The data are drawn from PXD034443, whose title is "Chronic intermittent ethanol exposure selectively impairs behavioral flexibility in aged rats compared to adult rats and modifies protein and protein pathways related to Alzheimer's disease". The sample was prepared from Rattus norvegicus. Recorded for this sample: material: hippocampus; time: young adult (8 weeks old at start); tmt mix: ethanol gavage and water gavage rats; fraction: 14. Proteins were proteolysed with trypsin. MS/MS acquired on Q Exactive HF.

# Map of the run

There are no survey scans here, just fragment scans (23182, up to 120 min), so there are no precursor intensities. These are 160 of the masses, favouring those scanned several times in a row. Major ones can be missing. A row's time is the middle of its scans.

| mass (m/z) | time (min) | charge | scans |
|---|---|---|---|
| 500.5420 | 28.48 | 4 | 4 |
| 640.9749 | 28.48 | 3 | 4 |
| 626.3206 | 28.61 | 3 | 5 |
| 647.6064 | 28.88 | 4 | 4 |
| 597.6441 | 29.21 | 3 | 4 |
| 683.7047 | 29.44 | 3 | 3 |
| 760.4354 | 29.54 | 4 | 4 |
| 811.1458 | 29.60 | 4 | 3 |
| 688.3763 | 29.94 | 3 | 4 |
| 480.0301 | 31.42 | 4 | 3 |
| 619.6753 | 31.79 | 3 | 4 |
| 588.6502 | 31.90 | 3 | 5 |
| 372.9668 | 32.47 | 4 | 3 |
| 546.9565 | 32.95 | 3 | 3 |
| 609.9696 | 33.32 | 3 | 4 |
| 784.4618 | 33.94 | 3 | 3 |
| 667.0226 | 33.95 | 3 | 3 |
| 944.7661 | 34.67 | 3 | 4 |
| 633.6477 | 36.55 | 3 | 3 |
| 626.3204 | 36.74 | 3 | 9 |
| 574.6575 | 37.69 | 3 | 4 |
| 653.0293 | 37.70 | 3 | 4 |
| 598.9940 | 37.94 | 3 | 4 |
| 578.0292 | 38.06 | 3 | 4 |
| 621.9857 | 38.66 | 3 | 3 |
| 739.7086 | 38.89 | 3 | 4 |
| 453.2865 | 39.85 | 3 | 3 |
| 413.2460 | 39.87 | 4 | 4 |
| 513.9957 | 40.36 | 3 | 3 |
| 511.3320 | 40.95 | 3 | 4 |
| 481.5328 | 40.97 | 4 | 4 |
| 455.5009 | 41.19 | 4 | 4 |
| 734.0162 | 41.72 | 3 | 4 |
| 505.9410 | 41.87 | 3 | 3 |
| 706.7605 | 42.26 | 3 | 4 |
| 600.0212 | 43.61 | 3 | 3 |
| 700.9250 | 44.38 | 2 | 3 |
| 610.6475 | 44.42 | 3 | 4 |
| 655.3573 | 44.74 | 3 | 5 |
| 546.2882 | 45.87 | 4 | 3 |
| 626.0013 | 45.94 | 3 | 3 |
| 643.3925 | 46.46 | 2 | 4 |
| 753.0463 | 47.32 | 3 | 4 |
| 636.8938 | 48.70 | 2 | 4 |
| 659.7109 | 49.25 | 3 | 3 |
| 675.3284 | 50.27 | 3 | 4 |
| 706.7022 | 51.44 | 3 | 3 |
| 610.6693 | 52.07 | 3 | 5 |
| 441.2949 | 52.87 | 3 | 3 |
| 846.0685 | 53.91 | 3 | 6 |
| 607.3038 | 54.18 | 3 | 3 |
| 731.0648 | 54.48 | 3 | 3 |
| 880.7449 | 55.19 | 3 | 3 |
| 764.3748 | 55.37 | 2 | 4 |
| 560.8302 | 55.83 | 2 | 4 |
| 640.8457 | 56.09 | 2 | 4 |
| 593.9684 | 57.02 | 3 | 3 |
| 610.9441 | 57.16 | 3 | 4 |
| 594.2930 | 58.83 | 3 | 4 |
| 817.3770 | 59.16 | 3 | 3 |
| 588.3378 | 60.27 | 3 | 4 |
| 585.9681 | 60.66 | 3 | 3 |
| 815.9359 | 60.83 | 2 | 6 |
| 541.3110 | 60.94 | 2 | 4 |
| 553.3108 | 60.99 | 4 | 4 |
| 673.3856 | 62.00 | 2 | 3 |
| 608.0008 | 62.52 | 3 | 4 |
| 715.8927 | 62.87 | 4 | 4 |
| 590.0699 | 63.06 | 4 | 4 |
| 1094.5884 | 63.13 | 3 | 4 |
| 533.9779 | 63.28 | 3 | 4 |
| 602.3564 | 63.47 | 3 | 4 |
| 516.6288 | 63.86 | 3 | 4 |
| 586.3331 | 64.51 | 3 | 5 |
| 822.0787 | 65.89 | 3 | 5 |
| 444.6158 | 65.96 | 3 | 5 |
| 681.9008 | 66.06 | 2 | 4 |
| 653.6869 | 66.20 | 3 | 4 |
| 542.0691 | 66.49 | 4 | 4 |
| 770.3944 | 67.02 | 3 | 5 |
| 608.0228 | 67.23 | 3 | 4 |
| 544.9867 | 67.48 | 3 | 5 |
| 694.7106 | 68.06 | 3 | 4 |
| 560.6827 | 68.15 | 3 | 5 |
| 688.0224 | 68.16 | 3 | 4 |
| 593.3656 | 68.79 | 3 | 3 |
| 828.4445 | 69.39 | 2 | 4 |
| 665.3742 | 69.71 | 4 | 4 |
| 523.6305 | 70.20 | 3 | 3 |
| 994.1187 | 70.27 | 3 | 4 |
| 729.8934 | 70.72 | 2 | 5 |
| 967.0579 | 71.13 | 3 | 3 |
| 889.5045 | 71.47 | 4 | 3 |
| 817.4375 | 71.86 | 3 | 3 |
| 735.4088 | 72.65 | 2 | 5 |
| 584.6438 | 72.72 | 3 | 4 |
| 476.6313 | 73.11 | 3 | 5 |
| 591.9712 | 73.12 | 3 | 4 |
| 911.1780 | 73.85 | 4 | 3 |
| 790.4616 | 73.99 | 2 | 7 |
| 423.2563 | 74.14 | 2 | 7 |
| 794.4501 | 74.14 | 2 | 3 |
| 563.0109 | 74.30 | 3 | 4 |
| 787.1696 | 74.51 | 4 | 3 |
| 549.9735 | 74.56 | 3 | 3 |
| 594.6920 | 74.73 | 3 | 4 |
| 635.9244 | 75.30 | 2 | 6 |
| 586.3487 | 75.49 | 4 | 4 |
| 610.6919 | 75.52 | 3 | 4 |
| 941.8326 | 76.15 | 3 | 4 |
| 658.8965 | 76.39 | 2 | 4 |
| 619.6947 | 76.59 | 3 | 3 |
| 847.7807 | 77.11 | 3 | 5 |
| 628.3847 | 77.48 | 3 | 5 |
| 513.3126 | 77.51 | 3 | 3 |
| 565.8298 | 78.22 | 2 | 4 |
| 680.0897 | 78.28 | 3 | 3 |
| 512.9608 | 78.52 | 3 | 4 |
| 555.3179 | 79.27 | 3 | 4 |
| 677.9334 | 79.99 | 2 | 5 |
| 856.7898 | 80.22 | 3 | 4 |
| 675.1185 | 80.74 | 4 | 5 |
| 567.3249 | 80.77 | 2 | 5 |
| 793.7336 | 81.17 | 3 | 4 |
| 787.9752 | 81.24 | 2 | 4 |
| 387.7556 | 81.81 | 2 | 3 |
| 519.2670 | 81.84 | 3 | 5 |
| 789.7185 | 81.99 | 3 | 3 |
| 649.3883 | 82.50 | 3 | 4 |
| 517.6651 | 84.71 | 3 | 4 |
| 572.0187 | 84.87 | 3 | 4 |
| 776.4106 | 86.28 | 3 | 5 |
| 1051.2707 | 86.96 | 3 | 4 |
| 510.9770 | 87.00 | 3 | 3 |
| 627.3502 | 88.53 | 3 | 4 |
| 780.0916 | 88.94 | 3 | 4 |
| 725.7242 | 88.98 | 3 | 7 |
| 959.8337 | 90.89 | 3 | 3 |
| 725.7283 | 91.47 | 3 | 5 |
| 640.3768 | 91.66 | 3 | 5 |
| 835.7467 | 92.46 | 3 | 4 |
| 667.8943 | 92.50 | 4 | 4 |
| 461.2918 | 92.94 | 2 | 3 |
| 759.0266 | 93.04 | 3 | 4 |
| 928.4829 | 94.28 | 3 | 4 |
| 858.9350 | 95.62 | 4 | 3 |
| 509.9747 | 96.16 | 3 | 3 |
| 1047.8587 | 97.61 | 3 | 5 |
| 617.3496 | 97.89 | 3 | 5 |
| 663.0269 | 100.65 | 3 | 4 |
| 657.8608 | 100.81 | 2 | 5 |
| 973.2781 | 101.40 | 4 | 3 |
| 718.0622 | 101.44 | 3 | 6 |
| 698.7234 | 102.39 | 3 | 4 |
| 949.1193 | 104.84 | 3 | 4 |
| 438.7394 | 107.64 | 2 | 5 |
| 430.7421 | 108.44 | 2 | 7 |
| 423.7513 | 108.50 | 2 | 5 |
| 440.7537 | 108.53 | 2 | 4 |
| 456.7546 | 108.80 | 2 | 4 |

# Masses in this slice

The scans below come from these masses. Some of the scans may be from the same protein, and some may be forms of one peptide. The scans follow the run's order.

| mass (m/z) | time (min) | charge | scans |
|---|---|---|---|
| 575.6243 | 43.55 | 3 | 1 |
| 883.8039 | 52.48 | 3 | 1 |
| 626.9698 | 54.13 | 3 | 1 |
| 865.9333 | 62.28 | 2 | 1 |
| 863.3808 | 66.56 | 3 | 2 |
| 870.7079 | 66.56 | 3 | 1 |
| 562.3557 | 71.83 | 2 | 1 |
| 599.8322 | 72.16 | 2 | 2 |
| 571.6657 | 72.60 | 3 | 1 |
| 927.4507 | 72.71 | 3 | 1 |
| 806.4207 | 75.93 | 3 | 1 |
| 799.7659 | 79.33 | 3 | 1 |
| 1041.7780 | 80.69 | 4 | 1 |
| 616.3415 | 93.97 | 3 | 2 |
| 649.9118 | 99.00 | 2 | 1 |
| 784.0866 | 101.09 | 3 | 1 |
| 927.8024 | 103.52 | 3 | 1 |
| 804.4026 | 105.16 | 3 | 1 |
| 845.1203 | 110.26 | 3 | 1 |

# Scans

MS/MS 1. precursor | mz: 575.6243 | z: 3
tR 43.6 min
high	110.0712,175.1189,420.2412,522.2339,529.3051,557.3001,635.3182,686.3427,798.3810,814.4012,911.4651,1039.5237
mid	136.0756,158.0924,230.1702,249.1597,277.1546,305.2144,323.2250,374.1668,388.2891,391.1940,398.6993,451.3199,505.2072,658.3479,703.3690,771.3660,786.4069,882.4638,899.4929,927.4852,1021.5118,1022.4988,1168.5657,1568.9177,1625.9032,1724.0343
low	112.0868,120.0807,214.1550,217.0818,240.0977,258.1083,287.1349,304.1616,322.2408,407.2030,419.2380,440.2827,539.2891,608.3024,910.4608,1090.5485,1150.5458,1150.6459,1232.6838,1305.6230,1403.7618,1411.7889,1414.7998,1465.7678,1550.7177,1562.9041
Suggested sequence: [TMTpro]-DHEQLYIMSER
Confidence in the match: high
Matched peaks: y1 175.1189; y2 304.1616; y3 391.1940; y4 522.2339; y5 635.3182; y6 798.3810; y7 911.4651; y8 1039.5237; y9 1168.5657; y10 1305.6230; b1 420.2412; b2 557.3001; b3 686.3427; b4 814.4012; b5 927.4852; b6 1090.5485; y1-17 158.0924; y2-17 287.1349; y3-17 374.1668; y4-17 505.2072; y8-18 1021.5118; y8-17 1022.4988; y9-18 1150.5458; b2-18 539.2891; b4-18^2+ 398.6993; b5-17 910.4608; a2 529.3051; a3 658.3479; a4 786.4069; a5 899.4929; int(SE) 217.0818; int(EQ-18) 240.0977; int(LY-28) 249.1597; int(EQ) 258.1083; int(LY) 277.1546; imm(H) 110.0712; imm(R-17) 112.0868; imm(Y) 136.0756; intact tag 305.2144

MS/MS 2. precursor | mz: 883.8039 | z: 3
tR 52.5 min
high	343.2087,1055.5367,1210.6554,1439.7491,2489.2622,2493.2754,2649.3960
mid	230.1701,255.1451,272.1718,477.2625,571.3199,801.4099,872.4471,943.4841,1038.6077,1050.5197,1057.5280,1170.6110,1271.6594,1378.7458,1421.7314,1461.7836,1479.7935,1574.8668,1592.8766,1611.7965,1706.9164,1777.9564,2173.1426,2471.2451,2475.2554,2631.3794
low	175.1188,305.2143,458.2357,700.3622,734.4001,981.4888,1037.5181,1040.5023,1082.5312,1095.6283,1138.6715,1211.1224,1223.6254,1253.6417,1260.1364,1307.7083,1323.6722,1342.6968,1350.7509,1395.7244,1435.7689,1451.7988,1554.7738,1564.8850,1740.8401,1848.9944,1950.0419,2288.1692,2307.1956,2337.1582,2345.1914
Suggested sequence: [TMTpro]-GDK[TMTpro]EGDPATINAATEIDAPR
Confidence in the match: high
Matched peaks: y1 175.1188; y2 272.1718; y3 343.2087; y4 458.2357; y5 571.3199; y6 700.3622; y7 801.4099; y8 872.4471; y9 943.4841; y10 1057.5280; y11 1170.6110; y12 1271.6594; y13 1342.6968; y14 1439.7491; y15 1554.7738; y16 1611.7965; y17 1740.8401; y18 2173.1426; y19 2288.1692; b2 477.2625; b4 1038.6077; b5 1095.6283; b6 1210.6554; b7 1307.7083; b8 1378.7458; b9 1479.7935; b10 1592.8766; b11 1706.9164; b12 1777.9564; b13 1848.9944; b14 1950.0419; b17 2307.1956; y2-17 255.1451; y10-17 1040.5023; y12-18 1253.6417; y14-18 1421.7314; b9-18 1461.7836; b10-18 1574.8668; a8 1350.7509; a9 1451.7988; a10 1564.8850; p 2649.3960; int(DK[TMTpro]EG) 734.4001; intact tag 305.2143

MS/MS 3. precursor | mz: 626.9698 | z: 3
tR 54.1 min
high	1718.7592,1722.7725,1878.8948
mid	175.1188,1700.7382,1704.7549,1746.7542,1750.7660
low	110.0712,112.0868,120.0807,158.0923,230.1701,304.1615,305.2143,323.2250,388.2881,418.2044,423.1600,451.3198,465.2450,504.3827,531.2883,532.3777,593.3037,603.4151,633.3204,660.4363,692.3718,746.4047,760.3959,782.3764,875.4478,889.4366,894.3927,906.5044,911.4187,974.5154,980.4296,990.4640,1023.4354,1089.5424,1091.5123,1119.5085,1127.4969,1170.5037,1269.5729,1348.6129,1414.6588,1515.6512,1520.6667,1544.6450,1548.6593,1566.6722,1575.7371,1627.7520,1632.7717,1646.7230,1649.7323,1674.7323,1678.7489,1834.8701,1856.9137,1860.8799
Suggested sequence: [TMTpro]-C[Carbamidomethyl]QVFEETQIGGER with a sodium ion in place of a proton (+21.982 Da) (unlocalised)
Confidence in the match: medium
Matched peaks: y1 175.1188; y2 304.1615; y4 418.2044; y5 531.2883; y7 760.3959; y8 889.4366; y12 1414.6588; b1 465.2450; b2 593.3037; b3 692.3718; b5 990.4640; b6 1119.5085; b8 1348.6129; b11 1575.7371; y1-17 158.0923; y9-17 1023.4354; y10-17 1170.5037; y11-17 1269.5729; a6 1091.5123; p 1878.8948; imm(R-17) 112.0868; imm(F) 120.0807; intact tag 305.2143

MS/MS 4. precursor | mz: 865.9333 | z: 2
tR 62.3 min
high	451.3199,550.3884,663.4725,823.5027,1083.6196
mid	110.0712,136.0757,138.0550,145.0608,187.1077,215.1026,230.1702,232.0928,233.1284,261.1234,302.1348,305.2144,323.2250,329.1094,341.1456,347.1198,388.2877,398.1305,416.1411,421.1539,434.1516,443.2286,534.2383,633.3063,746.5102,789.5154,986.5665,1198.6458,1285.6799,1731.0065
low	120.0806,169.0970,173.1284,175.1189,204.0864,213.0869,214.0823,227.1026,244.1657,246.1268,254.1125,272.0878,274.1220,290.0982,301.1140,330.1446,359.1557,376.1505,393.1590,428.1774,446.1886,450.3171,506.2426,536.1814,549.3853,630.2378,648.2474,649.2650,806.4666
Suggested sequence: DVSGSSDPYC[Carbamidomethyl]LVK[TMTpro]
Confidence in the match: high
Matched peaks: y1 451.3199; y2 550.3884; y3 663.4725; y4 823.5027; y5 986.5665; y6 1083.6196; y7 1198.6458; y8 1285.6799; b2 215.1026; b3 302.1348; b4 359.1557; b5 446.1886; b7 648.2474; b4-18 341.1456; b5-18 428.1774; b7-18 630.2378; a2 187.1077; int(SG) 145.0608; int(DP) 213.0869; int(SGS-18) 214.0823; int(SGS) 232.0928; int(PY-28) 233.1284; int(C[Carbamidomethyl]L-28) 246.1268; int(PY) 261.1234; int(SSD-18) 272.0878; int(C[Carbamidomethyl]L) 274.1220; int(SSD) 290.0982; int(GSSD) 347.1198; int(DPY) 376.1505; int(PYC[Carbamidomethyl]) 421.1539; int(PYC[Carbamidomethyl]L) 534.2383; int(DPYC[Carbamidomethyl]) 536.1814; int(PYC[Carbamidomethyl]LV) 633.3063; imm(Y) 136.0757; intact tag 305.2144

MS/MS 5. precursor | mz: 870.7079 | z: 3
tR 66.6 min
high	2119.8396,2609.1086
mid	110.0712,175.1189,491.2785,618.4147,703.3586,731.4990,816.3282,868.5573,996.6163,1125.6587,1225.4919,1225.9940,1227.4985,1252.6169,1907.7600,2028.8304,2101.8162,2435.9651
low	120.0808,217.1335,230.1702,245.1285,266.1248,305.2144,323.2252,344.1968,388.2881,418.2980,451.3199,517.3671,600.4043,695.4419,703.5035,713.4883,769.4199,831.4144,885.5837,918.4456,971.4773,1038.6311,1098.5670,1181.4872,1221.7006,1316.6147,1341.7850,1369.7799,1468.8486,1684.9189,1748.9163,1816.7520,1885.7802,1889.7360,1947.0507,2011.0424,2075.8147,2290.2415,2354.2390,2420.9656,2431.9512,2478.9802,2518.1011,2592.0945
Suggested sequence: [TMTpro]-ADPDFEC[Carbamidomethyl]GWC[Carbamidomethyl]QSPGQC[Carbamidomethyl]TLR with a sodium ion in place of a proton (+21.982 Da); the site is not settled
Confidence in the match: low
Matched peaks: y1 175.1189; y7 831.4144; y8 918.4456; y15 1907.7600; y17 2119.8396; b2 491.2785; b4 703.3586; y15-18 1889.7360; y17-18 2101.8162; imm(F) 120.0808; intact tag 305.2144

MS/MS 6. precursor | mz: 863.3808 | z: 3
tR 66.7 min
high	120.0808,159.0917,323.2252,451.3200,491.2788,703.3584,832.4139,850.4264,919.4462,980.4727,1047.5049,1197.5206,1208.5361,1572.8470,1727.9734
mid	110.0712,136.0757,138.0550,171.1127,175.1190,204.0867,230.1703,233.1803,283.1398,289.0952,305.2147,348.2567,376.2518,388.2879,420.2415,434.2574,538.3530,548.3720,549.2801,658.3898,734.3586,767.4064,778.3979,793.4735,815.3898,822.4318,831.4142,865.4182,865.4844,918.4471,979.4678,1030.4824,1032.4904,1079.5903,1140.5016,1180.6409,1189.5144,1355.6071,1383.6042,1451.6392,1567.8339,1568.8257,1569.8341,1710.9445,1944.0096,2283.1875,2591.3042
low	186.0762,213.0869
Suggested sequence: [TMTpro]-ADPDFEC[Carbamidomethyl]GWC[Carbamidomethyl]QSPGQC[Carbamidomethyl]TLR
Confidence in the match: high
Matched peaks: y1 175.1190; y4 549.2801; y6 734.3586; y7 831.4142; y8 918.4471; b1 376.2518; b2 491.2788; b4 703.3584; b5 850.4264; b6 979.4678; y10-17 1189.5144; b5-18 832.4139; a1 348.2567; a5 822.4318; int(PGQ) 283.1398; imm(F) 120.0808; imm(W) 159.0917; intact tag 305.2147

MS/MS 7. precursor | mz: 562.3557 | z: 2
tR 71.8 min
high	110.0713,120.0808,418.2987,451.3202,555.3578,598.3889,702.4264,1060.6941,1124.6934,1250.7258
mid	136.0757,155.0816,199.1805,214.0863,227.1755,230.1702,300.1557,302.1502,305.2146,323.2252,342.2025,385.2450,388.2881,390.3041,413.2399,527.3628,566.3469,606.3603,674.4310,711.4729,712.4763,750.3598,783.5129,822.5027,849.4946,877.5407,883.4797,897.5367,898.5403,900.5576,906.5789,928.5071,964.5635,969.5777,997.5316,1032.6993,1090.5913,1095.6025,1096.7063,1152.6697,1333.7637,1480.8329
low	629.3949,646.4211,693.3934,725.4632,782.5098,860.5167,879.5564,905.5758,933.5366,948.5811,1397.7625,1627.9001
Suggested sequence: ILDAIFK[TMTpro]
Confidence in the match: high
Matched peaks: y1 451.3202; y2 598.3889; y3 711.4729; y4 782.5098; y5 897.5367; b2 227.1755; b3 342.2025; b4 413.2399; a2 199.1805; a4 385.2450; int(LDA) 300.1557; imm(F) 120.0808; intact tag 305.2146

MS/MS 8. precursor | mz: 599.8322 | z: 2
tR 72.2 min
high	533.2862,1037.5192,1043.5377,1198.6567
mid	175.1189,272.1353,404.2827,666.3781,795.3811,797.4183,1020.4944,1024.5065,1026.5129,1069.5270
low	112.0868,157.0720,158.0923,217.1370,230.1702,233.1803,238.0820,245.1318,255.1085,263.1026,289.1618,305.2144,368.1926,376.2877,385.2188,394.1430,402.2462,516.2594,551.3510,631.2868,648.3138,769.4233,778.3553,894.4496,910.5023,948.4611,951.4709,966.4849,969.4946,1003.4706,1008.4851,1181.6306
Suggested sequence: [TMTpro]-VFDMLNR
Confidence in the match: high
Matched peaks: y1 175.1189; y2 289.1618; y3 402.2462; y4 533.2862; y5 648.3138; y6 795.3811; b1 404.2827; b2 551.3510; b3 666.3781; b4 797.4183; b5 910.5023; y1-17 158.0923; y2-17 272.1353; y3-17 385.2188; y4-17 516.2594; y5-17 631.2868; y6-17 778.3553; a1 376.2877; a4 769.4233; p 1198.6567; int(FDM) 394.1430; imm(R-17) 112.0868; intact tag 305.2144

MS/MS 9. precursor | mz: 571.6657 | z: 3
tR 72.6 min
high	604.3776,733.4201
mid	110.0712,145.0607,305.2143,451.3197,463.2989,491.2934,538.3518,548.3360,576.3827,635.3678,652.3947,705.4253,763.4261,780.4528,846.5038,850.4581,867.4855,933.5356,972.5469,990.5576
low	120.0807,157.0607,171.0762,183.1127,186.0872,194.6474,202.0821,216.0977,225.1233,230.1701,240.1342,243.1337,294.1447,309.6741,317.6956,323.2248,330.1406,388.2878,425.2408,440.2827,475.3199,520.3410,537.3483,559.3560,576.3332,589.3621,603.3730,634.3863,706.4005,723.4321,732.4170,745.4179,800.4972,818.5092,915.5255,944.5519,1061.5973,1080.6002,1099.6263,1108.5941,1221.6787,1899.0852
Suggested sequence: [TMTpro]-WLELSGANSK[TMTpro]
Confidence in the match: high
Matched peaks: y1 451.3197; y2 538.3518; y3 652.3947; y4 723.4321; y5 780.4528; y6 867.4855; b1 491.2934; b2 604.3776; b3 733.4201; b4 846.5038; b5 933.5356; b6 990.5576; b7 1061.5973; y2-18 520.3410; y3-18 634.3863; y3-17 635.3678; y3-18^2+ 317.6956; y4-17 706.4005; y5-17 763.4261; y6-17 850.4581; y6-18^2+ 425.2408; b5-18 915.5255; b6-18 972.5469; a1 463.2989; a2 576.3827; a3 705.4253; a4 818.5092; int(SG) 145.0607; int(AN) 186.0872; int(NS) 202.0821; int(SGA) 216.0977; int(LE-18) 225.1233; int(LE) 243.1337; int(SGAN) 330.1406; intact tag 305.2143

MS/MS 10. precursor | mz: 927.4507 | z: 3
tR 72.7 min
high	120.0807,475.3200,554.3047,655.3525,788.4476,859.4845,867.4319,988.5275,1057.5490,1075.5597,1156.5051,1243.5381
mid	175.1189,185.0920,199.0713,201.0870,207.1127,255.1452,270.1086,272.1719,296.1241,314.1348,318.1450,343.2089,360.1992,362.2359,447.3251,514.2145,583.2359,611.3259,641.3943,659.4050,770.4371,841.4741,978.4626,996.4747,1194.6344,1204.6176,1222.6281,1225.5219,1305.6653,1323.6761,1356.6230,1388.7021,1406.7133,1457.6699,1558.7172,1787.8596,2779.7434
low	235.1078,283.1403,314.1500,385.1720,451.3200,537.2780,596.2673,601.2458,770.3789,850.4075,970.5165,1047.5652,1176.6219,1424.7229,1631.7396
Suggested sequence: [TMTpro]-GIPSEAESFTTLSC[Carbamidomethyl]EPDTPNAPR
Confidence in the match: high
Matched peaks: y1 175.1189; y2 272.1719; y3 343.2089; y5 554.3047; y6 655.3525; y7 770.3789; y8 867.4319; y9 996.4747; y10 1156.5051; y11 1243.5381; y12 1356.6230; y13 1457.6699; y14 1558.7172; b1 362.2359; b2 475.3200; b4 659.4050; b5 788.4476; b6 859.4845; b7 988.5275; b8 1075.5597; b9 1222.6281; b10 1323.6761; b11 1424.7229; y2-17 255.1452; y5-17 537.2780; y8-17 850.4075; y9-18 978.4626; y11-18 1225.5219; b4-18 641.3943; b5-18 770.4371; b6-18 841.4741; b7-18 970.5165; b8-18 1057.5490; b9-18 1204.6176; b10-18 1305.6653; b11-18 1406.7133; a2 447.3251; a8 1047.5652; a9 1194.6344; int(PS) 185.0920; int(EA) 201.0870; int(SF-28) 207.1127; int(SF) 235.1078; int(PNA) 283.1403; int(PSE-18) 296.1241; int(PSE) 314.1348; int(PSEA) 385.1720; int(PSEAE) 514.2145; int(PDTPNA) 596.2673; int(PSEAES) 601.2458; imm(F) 120.0807

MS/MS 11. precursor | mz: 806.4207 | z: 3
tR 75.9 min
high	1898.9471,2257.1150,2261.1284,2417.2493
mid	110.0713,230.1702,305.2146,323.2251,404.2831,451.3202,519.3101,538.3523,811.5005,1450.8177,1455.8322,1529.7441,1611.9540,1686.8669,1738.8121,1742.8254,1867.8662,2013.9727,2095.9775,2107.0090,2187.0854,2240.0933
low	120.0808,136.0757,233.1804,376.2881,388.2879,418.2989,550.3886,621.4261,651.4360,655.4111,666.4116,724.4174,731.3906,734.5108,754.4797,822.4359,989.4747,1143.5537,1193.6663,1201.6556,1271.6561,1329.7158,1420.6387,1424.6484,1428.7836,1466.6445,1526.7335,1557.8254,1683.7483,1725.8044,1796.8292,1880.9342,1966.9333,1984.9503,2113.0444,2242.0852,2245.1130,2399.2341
Suggested sequence: [TMTpro]-VDPDEEVQGEVC[Carbamidomethyl]LAVK[TMTpro] plus a sodium ion in place of a proton (+21.982 Da), site not determined
Confidence in the match: fairly high
Matched peaks: y1 451.3202; y2 550.3886; y3 621.4261; y4 734.5108; y8 1201.6556; y9 1329.7158; y10 1428.7836; y11 1557.8254; y12 1686.8669; y14 1898.9471; y15 2013.9727; b1 404.2831; b2 519.3101; b4 731.3906; b6 989.4747; b10 1424.6484; b12 1683.7483; b13 1796.8292; b14 1867.8662; b15 1966.9333; y14-18 1880.9342; a1 376.2881; p 2417.2493; intact tag 305.2146

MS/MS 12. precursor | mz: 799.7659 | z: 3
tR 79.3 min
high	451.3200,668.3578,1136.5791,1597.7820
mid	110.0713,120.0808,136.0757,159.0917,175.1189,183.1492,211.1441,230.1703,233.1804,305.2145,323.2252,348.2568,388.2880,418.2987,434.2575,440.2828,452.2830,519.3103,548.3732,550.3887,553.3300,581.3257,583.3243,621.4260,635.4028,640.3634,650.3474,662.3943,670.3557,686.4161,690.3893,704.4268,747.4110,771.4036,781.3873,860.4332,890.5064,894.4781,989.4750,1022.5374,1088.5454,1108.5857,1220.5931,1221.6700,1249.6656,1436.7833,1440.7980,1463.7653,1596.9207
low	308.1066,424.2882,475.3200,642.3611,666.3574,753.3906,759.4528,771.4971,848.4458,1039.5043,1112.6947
Suggested sequence: [TMTpro]-VDPDEEVQGEVC[Carbamidomethyl]LAVK[TMTpro] with an M+2 precursor
Confidence in the match: fairly high
Matched peaks: y1 451.3200; y2 550.3887; y3 621.4260; b2 519.3103; b5 860.4332; b6 989.4750; b7 1088.5454; intact tag 305.2145

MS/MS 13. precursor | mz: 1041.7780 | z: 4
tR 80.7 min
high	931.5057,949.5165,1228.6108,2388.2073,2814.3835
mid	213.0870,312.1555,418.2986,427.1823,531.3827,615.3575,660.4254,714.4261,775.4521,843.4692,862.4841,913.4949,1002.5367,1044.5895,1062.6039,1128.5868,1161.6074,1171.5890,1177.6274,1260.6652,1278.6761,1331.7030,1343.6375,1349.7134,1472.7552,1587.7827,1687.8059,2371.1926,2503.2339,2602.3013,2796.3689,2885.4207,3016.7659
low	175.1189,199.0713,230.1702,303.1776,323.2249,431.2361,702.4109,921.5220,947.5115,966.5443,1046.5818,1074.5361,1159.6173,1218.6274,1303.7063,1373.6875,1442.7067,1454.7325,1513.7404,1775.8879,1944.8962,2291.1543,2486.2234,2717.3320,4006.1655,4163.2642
Suggested sequence: [TMTpro]-LLEDSSLDTAPDVDPGK[TMTpro]DSSAVDGPC[Carbamidomethyl]AEVLAQQR
Confidence in the match: high
Matched peaks: y1 175.1189; y2 303.1776; y3 431.2361; y5 615.3575; y6 714.4261; y7 843.4692; y9 1074.5361; y10 1171.5890; y11 1228.6108; y12 1343.6375; y13 1442.7067; y14 1513.7404; y16 1687.8059; b1 418.2986; b2 531.3827; b3 660.4254; b4 775.4521; b5 862.4841; b6 949.5165; b7 1062.6039; b8 1177.6274; b9 1278.6761; b10 1349.7134; b14 1775.8879; y20-18 2371.1926; y21-18 2486.2234; b6-18 931.5057; b7-18 1044.5895; b8-18 1159.6173; b9-18 1260.6652; b10-18 1331.7030; a6 921.5220; int(PD) 213.0870; int(PDV) 312.1555; int(PDVD) 427.1823; int(DPGK[TMTpro]) 702.4109

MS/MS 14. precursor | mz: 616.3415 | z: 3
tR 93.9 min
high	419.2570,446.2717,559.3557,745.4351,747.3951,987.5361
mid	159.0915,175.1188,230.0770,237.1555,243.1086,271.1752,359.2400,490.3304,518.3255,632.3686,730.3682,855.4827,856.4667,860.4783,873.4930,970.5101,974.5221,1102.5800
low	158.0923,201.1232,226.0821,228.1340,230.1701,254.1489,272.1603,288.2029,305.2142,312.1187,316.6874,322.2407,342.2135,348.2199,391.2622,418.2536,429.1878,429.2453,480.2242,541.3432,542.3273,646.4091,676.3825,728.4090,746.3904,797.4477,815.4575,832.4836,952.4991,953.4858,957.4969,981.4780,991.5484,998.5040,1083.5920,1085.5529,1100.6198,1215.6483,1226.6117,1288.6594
Suggested sequence: [TMTpro]-NVNDLNQWLSALR
Confidence in the match: high
Matched peaks: y1 175.1188; y2 288.2029; y3 359.2400; y4 446.2717; y5 559.3557; y6 745.4351; y7 873.4930; y8 987.5361; y9 1100.6198; y10 1215.6483; b1 419.2570; b2 518.3255; b3 632.3686; b4 747.3951; b5 860.4783; b6 974.5221; b7 1102.5800; b8 1288.6594; y1-17 158.0923; y2-17 271.1752; y3-17 342.2135; y4-17 429.2453; y5-18 541.3432; y5-17 542.3273; y6-17 728.4090; y7-18 855.4827; y7-17 856.4667; y8-17 970.5101; y9-17 1083.5920; b4-17 730.3682; b6-17 957.4969; b7-17 1085.5529; a1 391.2622; a2 490.3304; a5 832.4836; int(LS) 201.1232; int(LN) 228.1340; int(ND) 230.0770; int(NQ) 243.1086; int(LSA-18) 254.1489; int(LSA) 272.1603; int(NQW) 429.1878; imm(W) 159.0915; intact tag 305.2142

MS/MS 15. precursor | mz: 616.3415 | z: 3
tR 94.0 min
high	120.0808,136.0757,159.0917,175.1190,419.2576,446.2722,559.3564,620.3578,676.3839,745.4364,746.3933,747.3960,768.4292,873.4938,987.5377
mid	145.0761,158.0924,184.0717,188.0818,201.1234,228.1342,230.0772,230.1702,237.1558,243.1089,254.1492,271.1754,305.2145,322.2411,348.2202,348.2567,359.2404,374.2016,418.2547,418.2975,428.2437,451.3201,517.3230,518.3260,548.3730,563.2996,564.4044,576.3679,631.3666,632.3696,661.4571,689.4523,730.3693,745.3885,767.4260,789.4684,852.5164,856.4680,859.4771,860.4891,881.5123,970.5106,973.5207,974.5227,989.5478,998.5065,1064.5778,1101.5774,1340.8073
The same precursor as scan 14 and at about the same time. Recurring here: that scan's b6, y1, y3, y4, y5, y6, y7 and y8.
Suggested sequence: [TMTpro]-NVNDLNQWLSALR
Confidence in the match: high
Matched peaks: y1 175.1190; y3 359.2404; y4 446.2722; y5 559.3564; y6 745.4364; y7 873.4938; y8 987.5377; b1 419.2576; b2 518.3260; b3 632.3696; b4 747.3960; b6 974.5227; y1-17 158.0924; y2-17 271.1754; y7-17 856.4680; y7-18^2+ 428.2437; y8-17 970.5106; b4-17 730.3693; int(LS) 201.1234; int(LN) 228.1342; int(ND) 230.0772; int(NQ) 243.1089; imm(W) 159.0917; intact tag 305.2145

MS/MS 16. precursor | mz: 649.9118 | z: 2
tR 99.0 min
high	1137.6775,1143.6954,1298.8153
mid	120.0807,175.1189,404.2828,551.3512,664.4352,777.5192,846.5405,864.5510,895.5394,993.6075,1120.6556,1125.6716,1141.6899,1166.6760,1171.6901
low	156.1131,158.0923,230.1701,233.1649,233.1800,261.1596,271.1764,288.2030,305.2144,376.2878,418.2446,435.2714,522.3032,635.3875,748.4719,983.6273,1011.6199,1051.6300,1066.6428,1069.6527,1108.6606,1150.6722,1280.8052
Suggested sequence: [TMTpro]-VFLLSFIR
Confidence in the match: high
Matched peaks: y1 175.1189; y2 288.2030; y3 435.2714; y4 522.3032; y5 635.3875; y6 748.4719; y7 895.5394; b1 404.2828; b2 551.3512; b3 664.4352; b4 777.5192; b5 864.5510; b6 1011.6199; y1-17 158.0923; y2-17 271.1764; y3-17 418.2446; b5-18 846.5405; b6-18 993.6075; a1 376.2878; a6 983.6273; p 1298.8153; imm(F) 120.0807; intact tag 305.2144

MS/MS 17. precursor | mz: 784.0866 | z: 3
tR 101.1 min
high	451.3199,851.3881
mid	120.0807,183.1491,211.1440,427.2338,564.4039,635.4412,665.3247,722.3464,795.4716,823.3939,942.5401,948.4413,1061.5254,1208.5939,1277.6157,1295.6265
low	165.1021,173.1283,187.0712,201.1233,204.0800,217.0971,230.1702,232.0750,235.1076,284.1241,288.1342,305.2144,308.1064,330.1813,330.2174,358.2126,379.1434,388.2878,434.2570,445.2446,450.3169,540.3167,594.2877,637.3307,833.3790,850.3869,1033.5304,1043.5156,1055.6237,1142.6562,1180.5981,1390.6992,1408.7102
Suggested sequence: [TMTpro]-EC[Carbamidomethyl]AGEPLFSLFC[Carbamidomethyl]AIK[TMTpro]
Confidence in the match: high
Matched peaks: y1 451.3199; y2 564.4039; y3 635.4412; y4 795.4716; y5 942.5401; y6 1055.6237; y7 1142.6562; b1 434.2570; b2 594.2877; b3 665.3247; b4 722.3464; b5 851.3881; b6 948.4413; b7 1061.5254; b8 1208.5939; b9 1295.6265; b10 1408.7102; b5-18 833.3790; b7-18 1043.5156; b9-18 1277.6157; b10-18 1390.6992; a3 637.3307; a5 823.3939; a7 1033.5304; a8 1180.5981; int(SL-28) 173.1283; int(PL-28) 183.1491; int(GE) 187.0712; int(SL) 201.1233; int(C[Carbamidomethyl]A-28) 204.0800; int(PL) 211.1440; int(FS-18) 217.0971; int(C[Carbamidomethyl]A) 232.0750; int(FS) 235.1076; int(GEP) 284.1241; int(FC[Carbamidomethyl]) 308.1064; int(PLF) 358.2126; int(FC[Carbamidomethyl]A) 379.1434; int(PLFS) 445.2446; imm(F) 120.0807; intact tag 305.2144

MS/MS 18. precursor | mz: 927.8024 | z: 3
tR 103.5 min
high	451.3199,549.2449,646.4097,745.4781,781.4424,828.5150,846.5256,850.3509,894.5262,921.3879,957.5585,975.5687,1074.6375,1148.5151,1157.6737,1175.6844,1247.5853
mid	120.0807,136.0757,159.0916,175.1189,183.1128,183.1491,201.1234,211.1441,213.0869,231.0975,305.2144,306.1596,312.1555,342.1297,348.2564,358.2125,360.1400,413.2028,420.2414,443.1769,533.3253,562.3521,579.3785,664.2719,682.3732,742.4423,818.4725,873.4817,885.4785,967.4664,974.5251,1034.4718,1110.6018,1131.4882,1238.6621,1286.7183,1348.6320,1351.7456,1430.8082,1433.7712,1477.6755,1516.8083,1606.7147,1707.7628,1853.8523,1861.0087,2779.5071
Suggested sequence: [TMTpro]-DLIVTEVTEETVNLAWDNEMR
Confidence in the match: high
Matched peaks: y1 175.1189; y2 306.1596; y4 549.2449; y5 664.2719; y6 850.3509; y7 921.3879; y8 1034.4718; y9 1148.5151; y10 1247.5853; y11 1348.6320; y12 1477.6755; y13 1606.7147; y14 1707.7628; b1 420.2414; b2 533.3253; b3 646.4097; b4 745.4781; b5 846.5256; b6 975.5687; b7 1074.6375; b8 1175.6844; b10 1433.7712; b14 1861.0087; y9-17 1131.4882; b5-18 828.5150; b6-18 957.5585; b8-18 1157.6737; b9-18 1286.7183; b11-18 1516.8083; int(VT-18) 183.1128; int(VT) 201.1234; int(TE-18) 213.0869; int(TE) 231.0975; int(TEE-18) 342.1297; int(TEE) 360.1400; imm(W) 159.0916; intact tag 305.2144

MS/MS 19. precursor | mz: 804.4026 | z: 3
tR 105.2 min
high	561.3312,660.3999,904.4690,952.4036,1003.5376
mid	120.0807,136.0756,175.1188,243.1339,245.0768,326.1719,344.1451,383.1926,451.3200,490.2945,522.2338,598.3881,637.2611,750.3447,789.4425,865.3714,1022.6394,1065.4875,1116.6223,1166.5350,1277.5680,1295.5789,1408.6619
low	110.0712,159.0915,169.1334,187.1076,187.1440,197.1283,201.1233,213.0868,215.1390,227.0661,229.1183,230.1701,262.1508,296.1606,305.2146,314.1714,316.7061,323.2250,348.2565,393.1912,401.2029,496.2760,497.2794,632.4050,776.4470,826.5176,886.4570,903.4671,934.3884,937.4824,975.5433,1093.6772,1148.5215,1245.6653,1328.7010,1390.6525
Suggested sequence: [TMTpro]-GQAVEDVLETLSDIDEMSR
Confidence in the match: high
Matched peaks: y1 175.1188; y2 262.1508; y3 393.1912; y4 522.2338; y5 637.2611; y6 750.3447; y7 865.3714; y8 952.4036; y9 1065.4875; y10 1166.5350; y11 1295.5789; y12 1408.6619; b2 490.2945; b3 561.3312; b4 660.3999; b5 789.4425; b6 904.4690; b7 1003.5376; b8 1116.6223; b9 1245.6653; y8-18 934.3884; y10-18 1148.5215; y11-18 1277.5680; y12-18 1390.6525; b6-18 886.4570; b10-18 1328.7010; a4 632.4050; a7 975.5433; int(TL-28) 187.1440; int(TL-18) 197.1283; int(LS) 201.1233; int(TL) 215.1390; int(ED-18) 227.0661; int(VE) 229.1183; int(LE) 243.1339; int(ED) 245.0768; int(VED) 344.1451; intact tag 305.2146

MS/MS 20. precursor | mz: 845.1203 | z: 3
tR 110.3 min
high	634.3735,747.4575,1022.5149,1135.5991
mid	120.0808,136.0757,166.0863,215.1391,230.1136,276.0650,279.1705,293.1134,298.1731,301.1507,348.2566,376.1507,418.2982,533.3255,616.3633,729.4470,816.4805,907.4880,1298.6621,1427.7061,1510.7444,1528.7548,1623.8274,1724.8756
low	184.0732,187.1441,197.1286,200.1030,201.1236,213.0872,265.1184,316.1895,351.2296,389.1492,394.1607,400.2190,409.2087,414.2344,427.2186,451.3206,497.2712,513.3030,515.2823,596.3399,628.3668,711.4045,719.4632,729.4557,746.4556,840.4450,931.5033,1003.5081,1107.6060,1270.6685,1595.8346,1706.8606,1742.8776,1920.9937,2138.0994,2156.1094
Suggested sequence: [TMTpro]-LDTLC[Carbamidomethyl]DLYETLTITQAVIF
Confidence in the match: high
Matched peaks: y1 166.0863; y2 279.1705; b1 418.2982; b2 533.3255; b3 634.3735; b4 747.4575; b5 907.4880; b6 1022.5149; b7 1135.5991; b8 1298.6621; b9 1427.7061; b10 1528.7548; b12 1742.8776; b16 2156.1094; b3-18 616.3633; b4-18 729.4470; b10-18 1510.7444; b11-18 1623.8274; b12-18 1724.8756; b16-18 2138.0994; a4 719.4632; a7 1107.6060; a8 1270.6685; int(TL-28) 187.1441; int(TL-18) 197.1286; int(QA) 200.1030; int(TL) 215.1391; int(TQ) 230.1136; int(YE-28) 265.1184; int(C[Carbamidomethyl]D) 276.0650; int(YE) 293.1134; int(TQA) 301.1507; int(TLT) 316.1895; int(YET-18) 376.1507; int(LC[Carbamidomethyl]D) 389.1492; int(YET) 394.1607; int(TQAV) 400.2190; int(ITQA) 414.2344; imm(F) 120.0808; imm(Y) 136.0757

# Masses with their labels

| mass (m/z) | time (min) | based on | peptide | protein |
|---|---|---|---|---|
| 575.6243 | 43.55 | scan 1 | [TMTpro]-DHEQLYIMSER | Plxna4 |
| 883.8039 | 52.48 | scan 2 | [TMTpro]-GDK[TMTpro]EGDPATINAATEIDAPR | Tnc |
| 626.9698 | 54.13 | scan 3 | [TMTpro]-C[Carbamidomethyl]QVFEETQIGGER plus a sodium ion in place of a proton (+21.982 Da), site not determined (uncertain) | Cct7, if the peptide is right |
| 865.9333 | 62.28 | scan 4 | DVSGSSDPYC[Carbamidomethyl]LVK[TMTpro] | Rasal1 |
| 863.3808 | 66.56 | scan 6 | [TMTpro]-ADPDFEC[Carbamidomethyl]GWC[Carbamidomethyl]QSPGQC[Carbamidomethyl]TLR | Plxna4 |
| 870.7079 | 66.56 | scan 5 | [TMTpro]-ADPDFEC[Carbamidomethyl]GWC[Carbamidomethyl]QSPGQC[Carbamidomethyl]TLR plus a sodium ion in place of a proton (+21.982 Da), site not determined (only a guess) | Plxna4, if the peptide is right |
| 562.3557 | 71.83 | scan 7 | ILDAIFK[TMTpro] | Plxna4 |
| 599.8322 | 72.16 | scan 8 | [TMTpro]-VFDMLNR | Eif4a2 |
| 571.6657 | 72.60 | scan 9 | [TMTpro]-WLELSGANSK[TMTpro] | Plxna4 |
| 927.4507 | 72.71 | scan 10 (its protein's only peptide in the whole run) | [TMTpro]-GIPSEAESFTTLSC[Carbamidomethyl]EPDTPNAPR | Fndc3a (rests on one peptide) |
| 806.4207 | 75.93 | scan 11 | [TMTpro]-VDPDEEVQGEVC[Carbamidomethyl]LAVK[TMTpro] plus a sodium ion in place of a proton (+21.982 Da), site not determined | Rasal1 |
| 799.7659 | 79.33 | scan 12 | [TMTpro]-VDPDEEVQGEVC[Carbamidomethyl]LAVK[TMTpro] with an M+2 precursor | Rasal1 |
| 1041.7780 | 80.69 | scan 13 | [TMTpro]-LLEDSSLDTAPDVDPGK[TMTpro]DSSAVDGPC[Carbamidomethyl]AEVLAQQR | Rasal1 |
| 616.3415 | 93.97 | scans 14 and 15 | [TMTpro]-NVNDLNQWLSALR | Rasal1 |
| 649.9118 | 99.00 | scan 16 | [TMTpro]-VFLLSFIR | Plxna4 |
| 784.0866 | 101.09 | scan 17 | [TMTpro]-EC[Carbamidomethyl]AGEPLFSLFC[Carbamidomethyl]AIK[TMTpro] | Plxna4 |
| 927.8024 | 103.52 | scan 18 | [TMTpro]-DLIVTEVTEETVNLAWDNEMR | Tnc |
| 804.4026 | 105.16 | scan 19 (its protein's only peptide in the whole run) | [TMTpro]-GQAVEDVLETLSDIDEMSR | Ints1 (rests on one peptide) |
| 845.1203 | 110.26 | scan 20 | [TMTpro]-LDTLC[Carbamidomethyl]DLYETLTITQAVIF | Eif4a2 |

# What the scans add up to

- Scans 1, 6, 7, 9, 16 and 17: 6 peptides of Plexin-A4 (Plxna4, D3ZES7). These scans cover residues 489-499, 816-834, 844-853, 1362-1369, 1451-1465 and 1531-1537 of its 1893 residues. Scan 5 may belong here too.
- Scans 2 and 18: 2 peptides of Tenascin (Tnc, A0A8I6ARC1). These scans cover residues 628-648 and 970-989 of its 2202 residues.
- Scans 4, 11, 12, 13, 14 and 15: 4 peptides of RAS protein activator like 1 (Rasal1, D3ZHY9). These scans cover residues 21-33, 110-125, 656-668 and 744-777 of its 801 residues.
- Scans 8 and 20: 2 peptides of Eukaryotic initiation factor 4A-II (Eif4a2, Q5RKI1). These scans cover residues 163-169 and 261-279 of its 407 residues.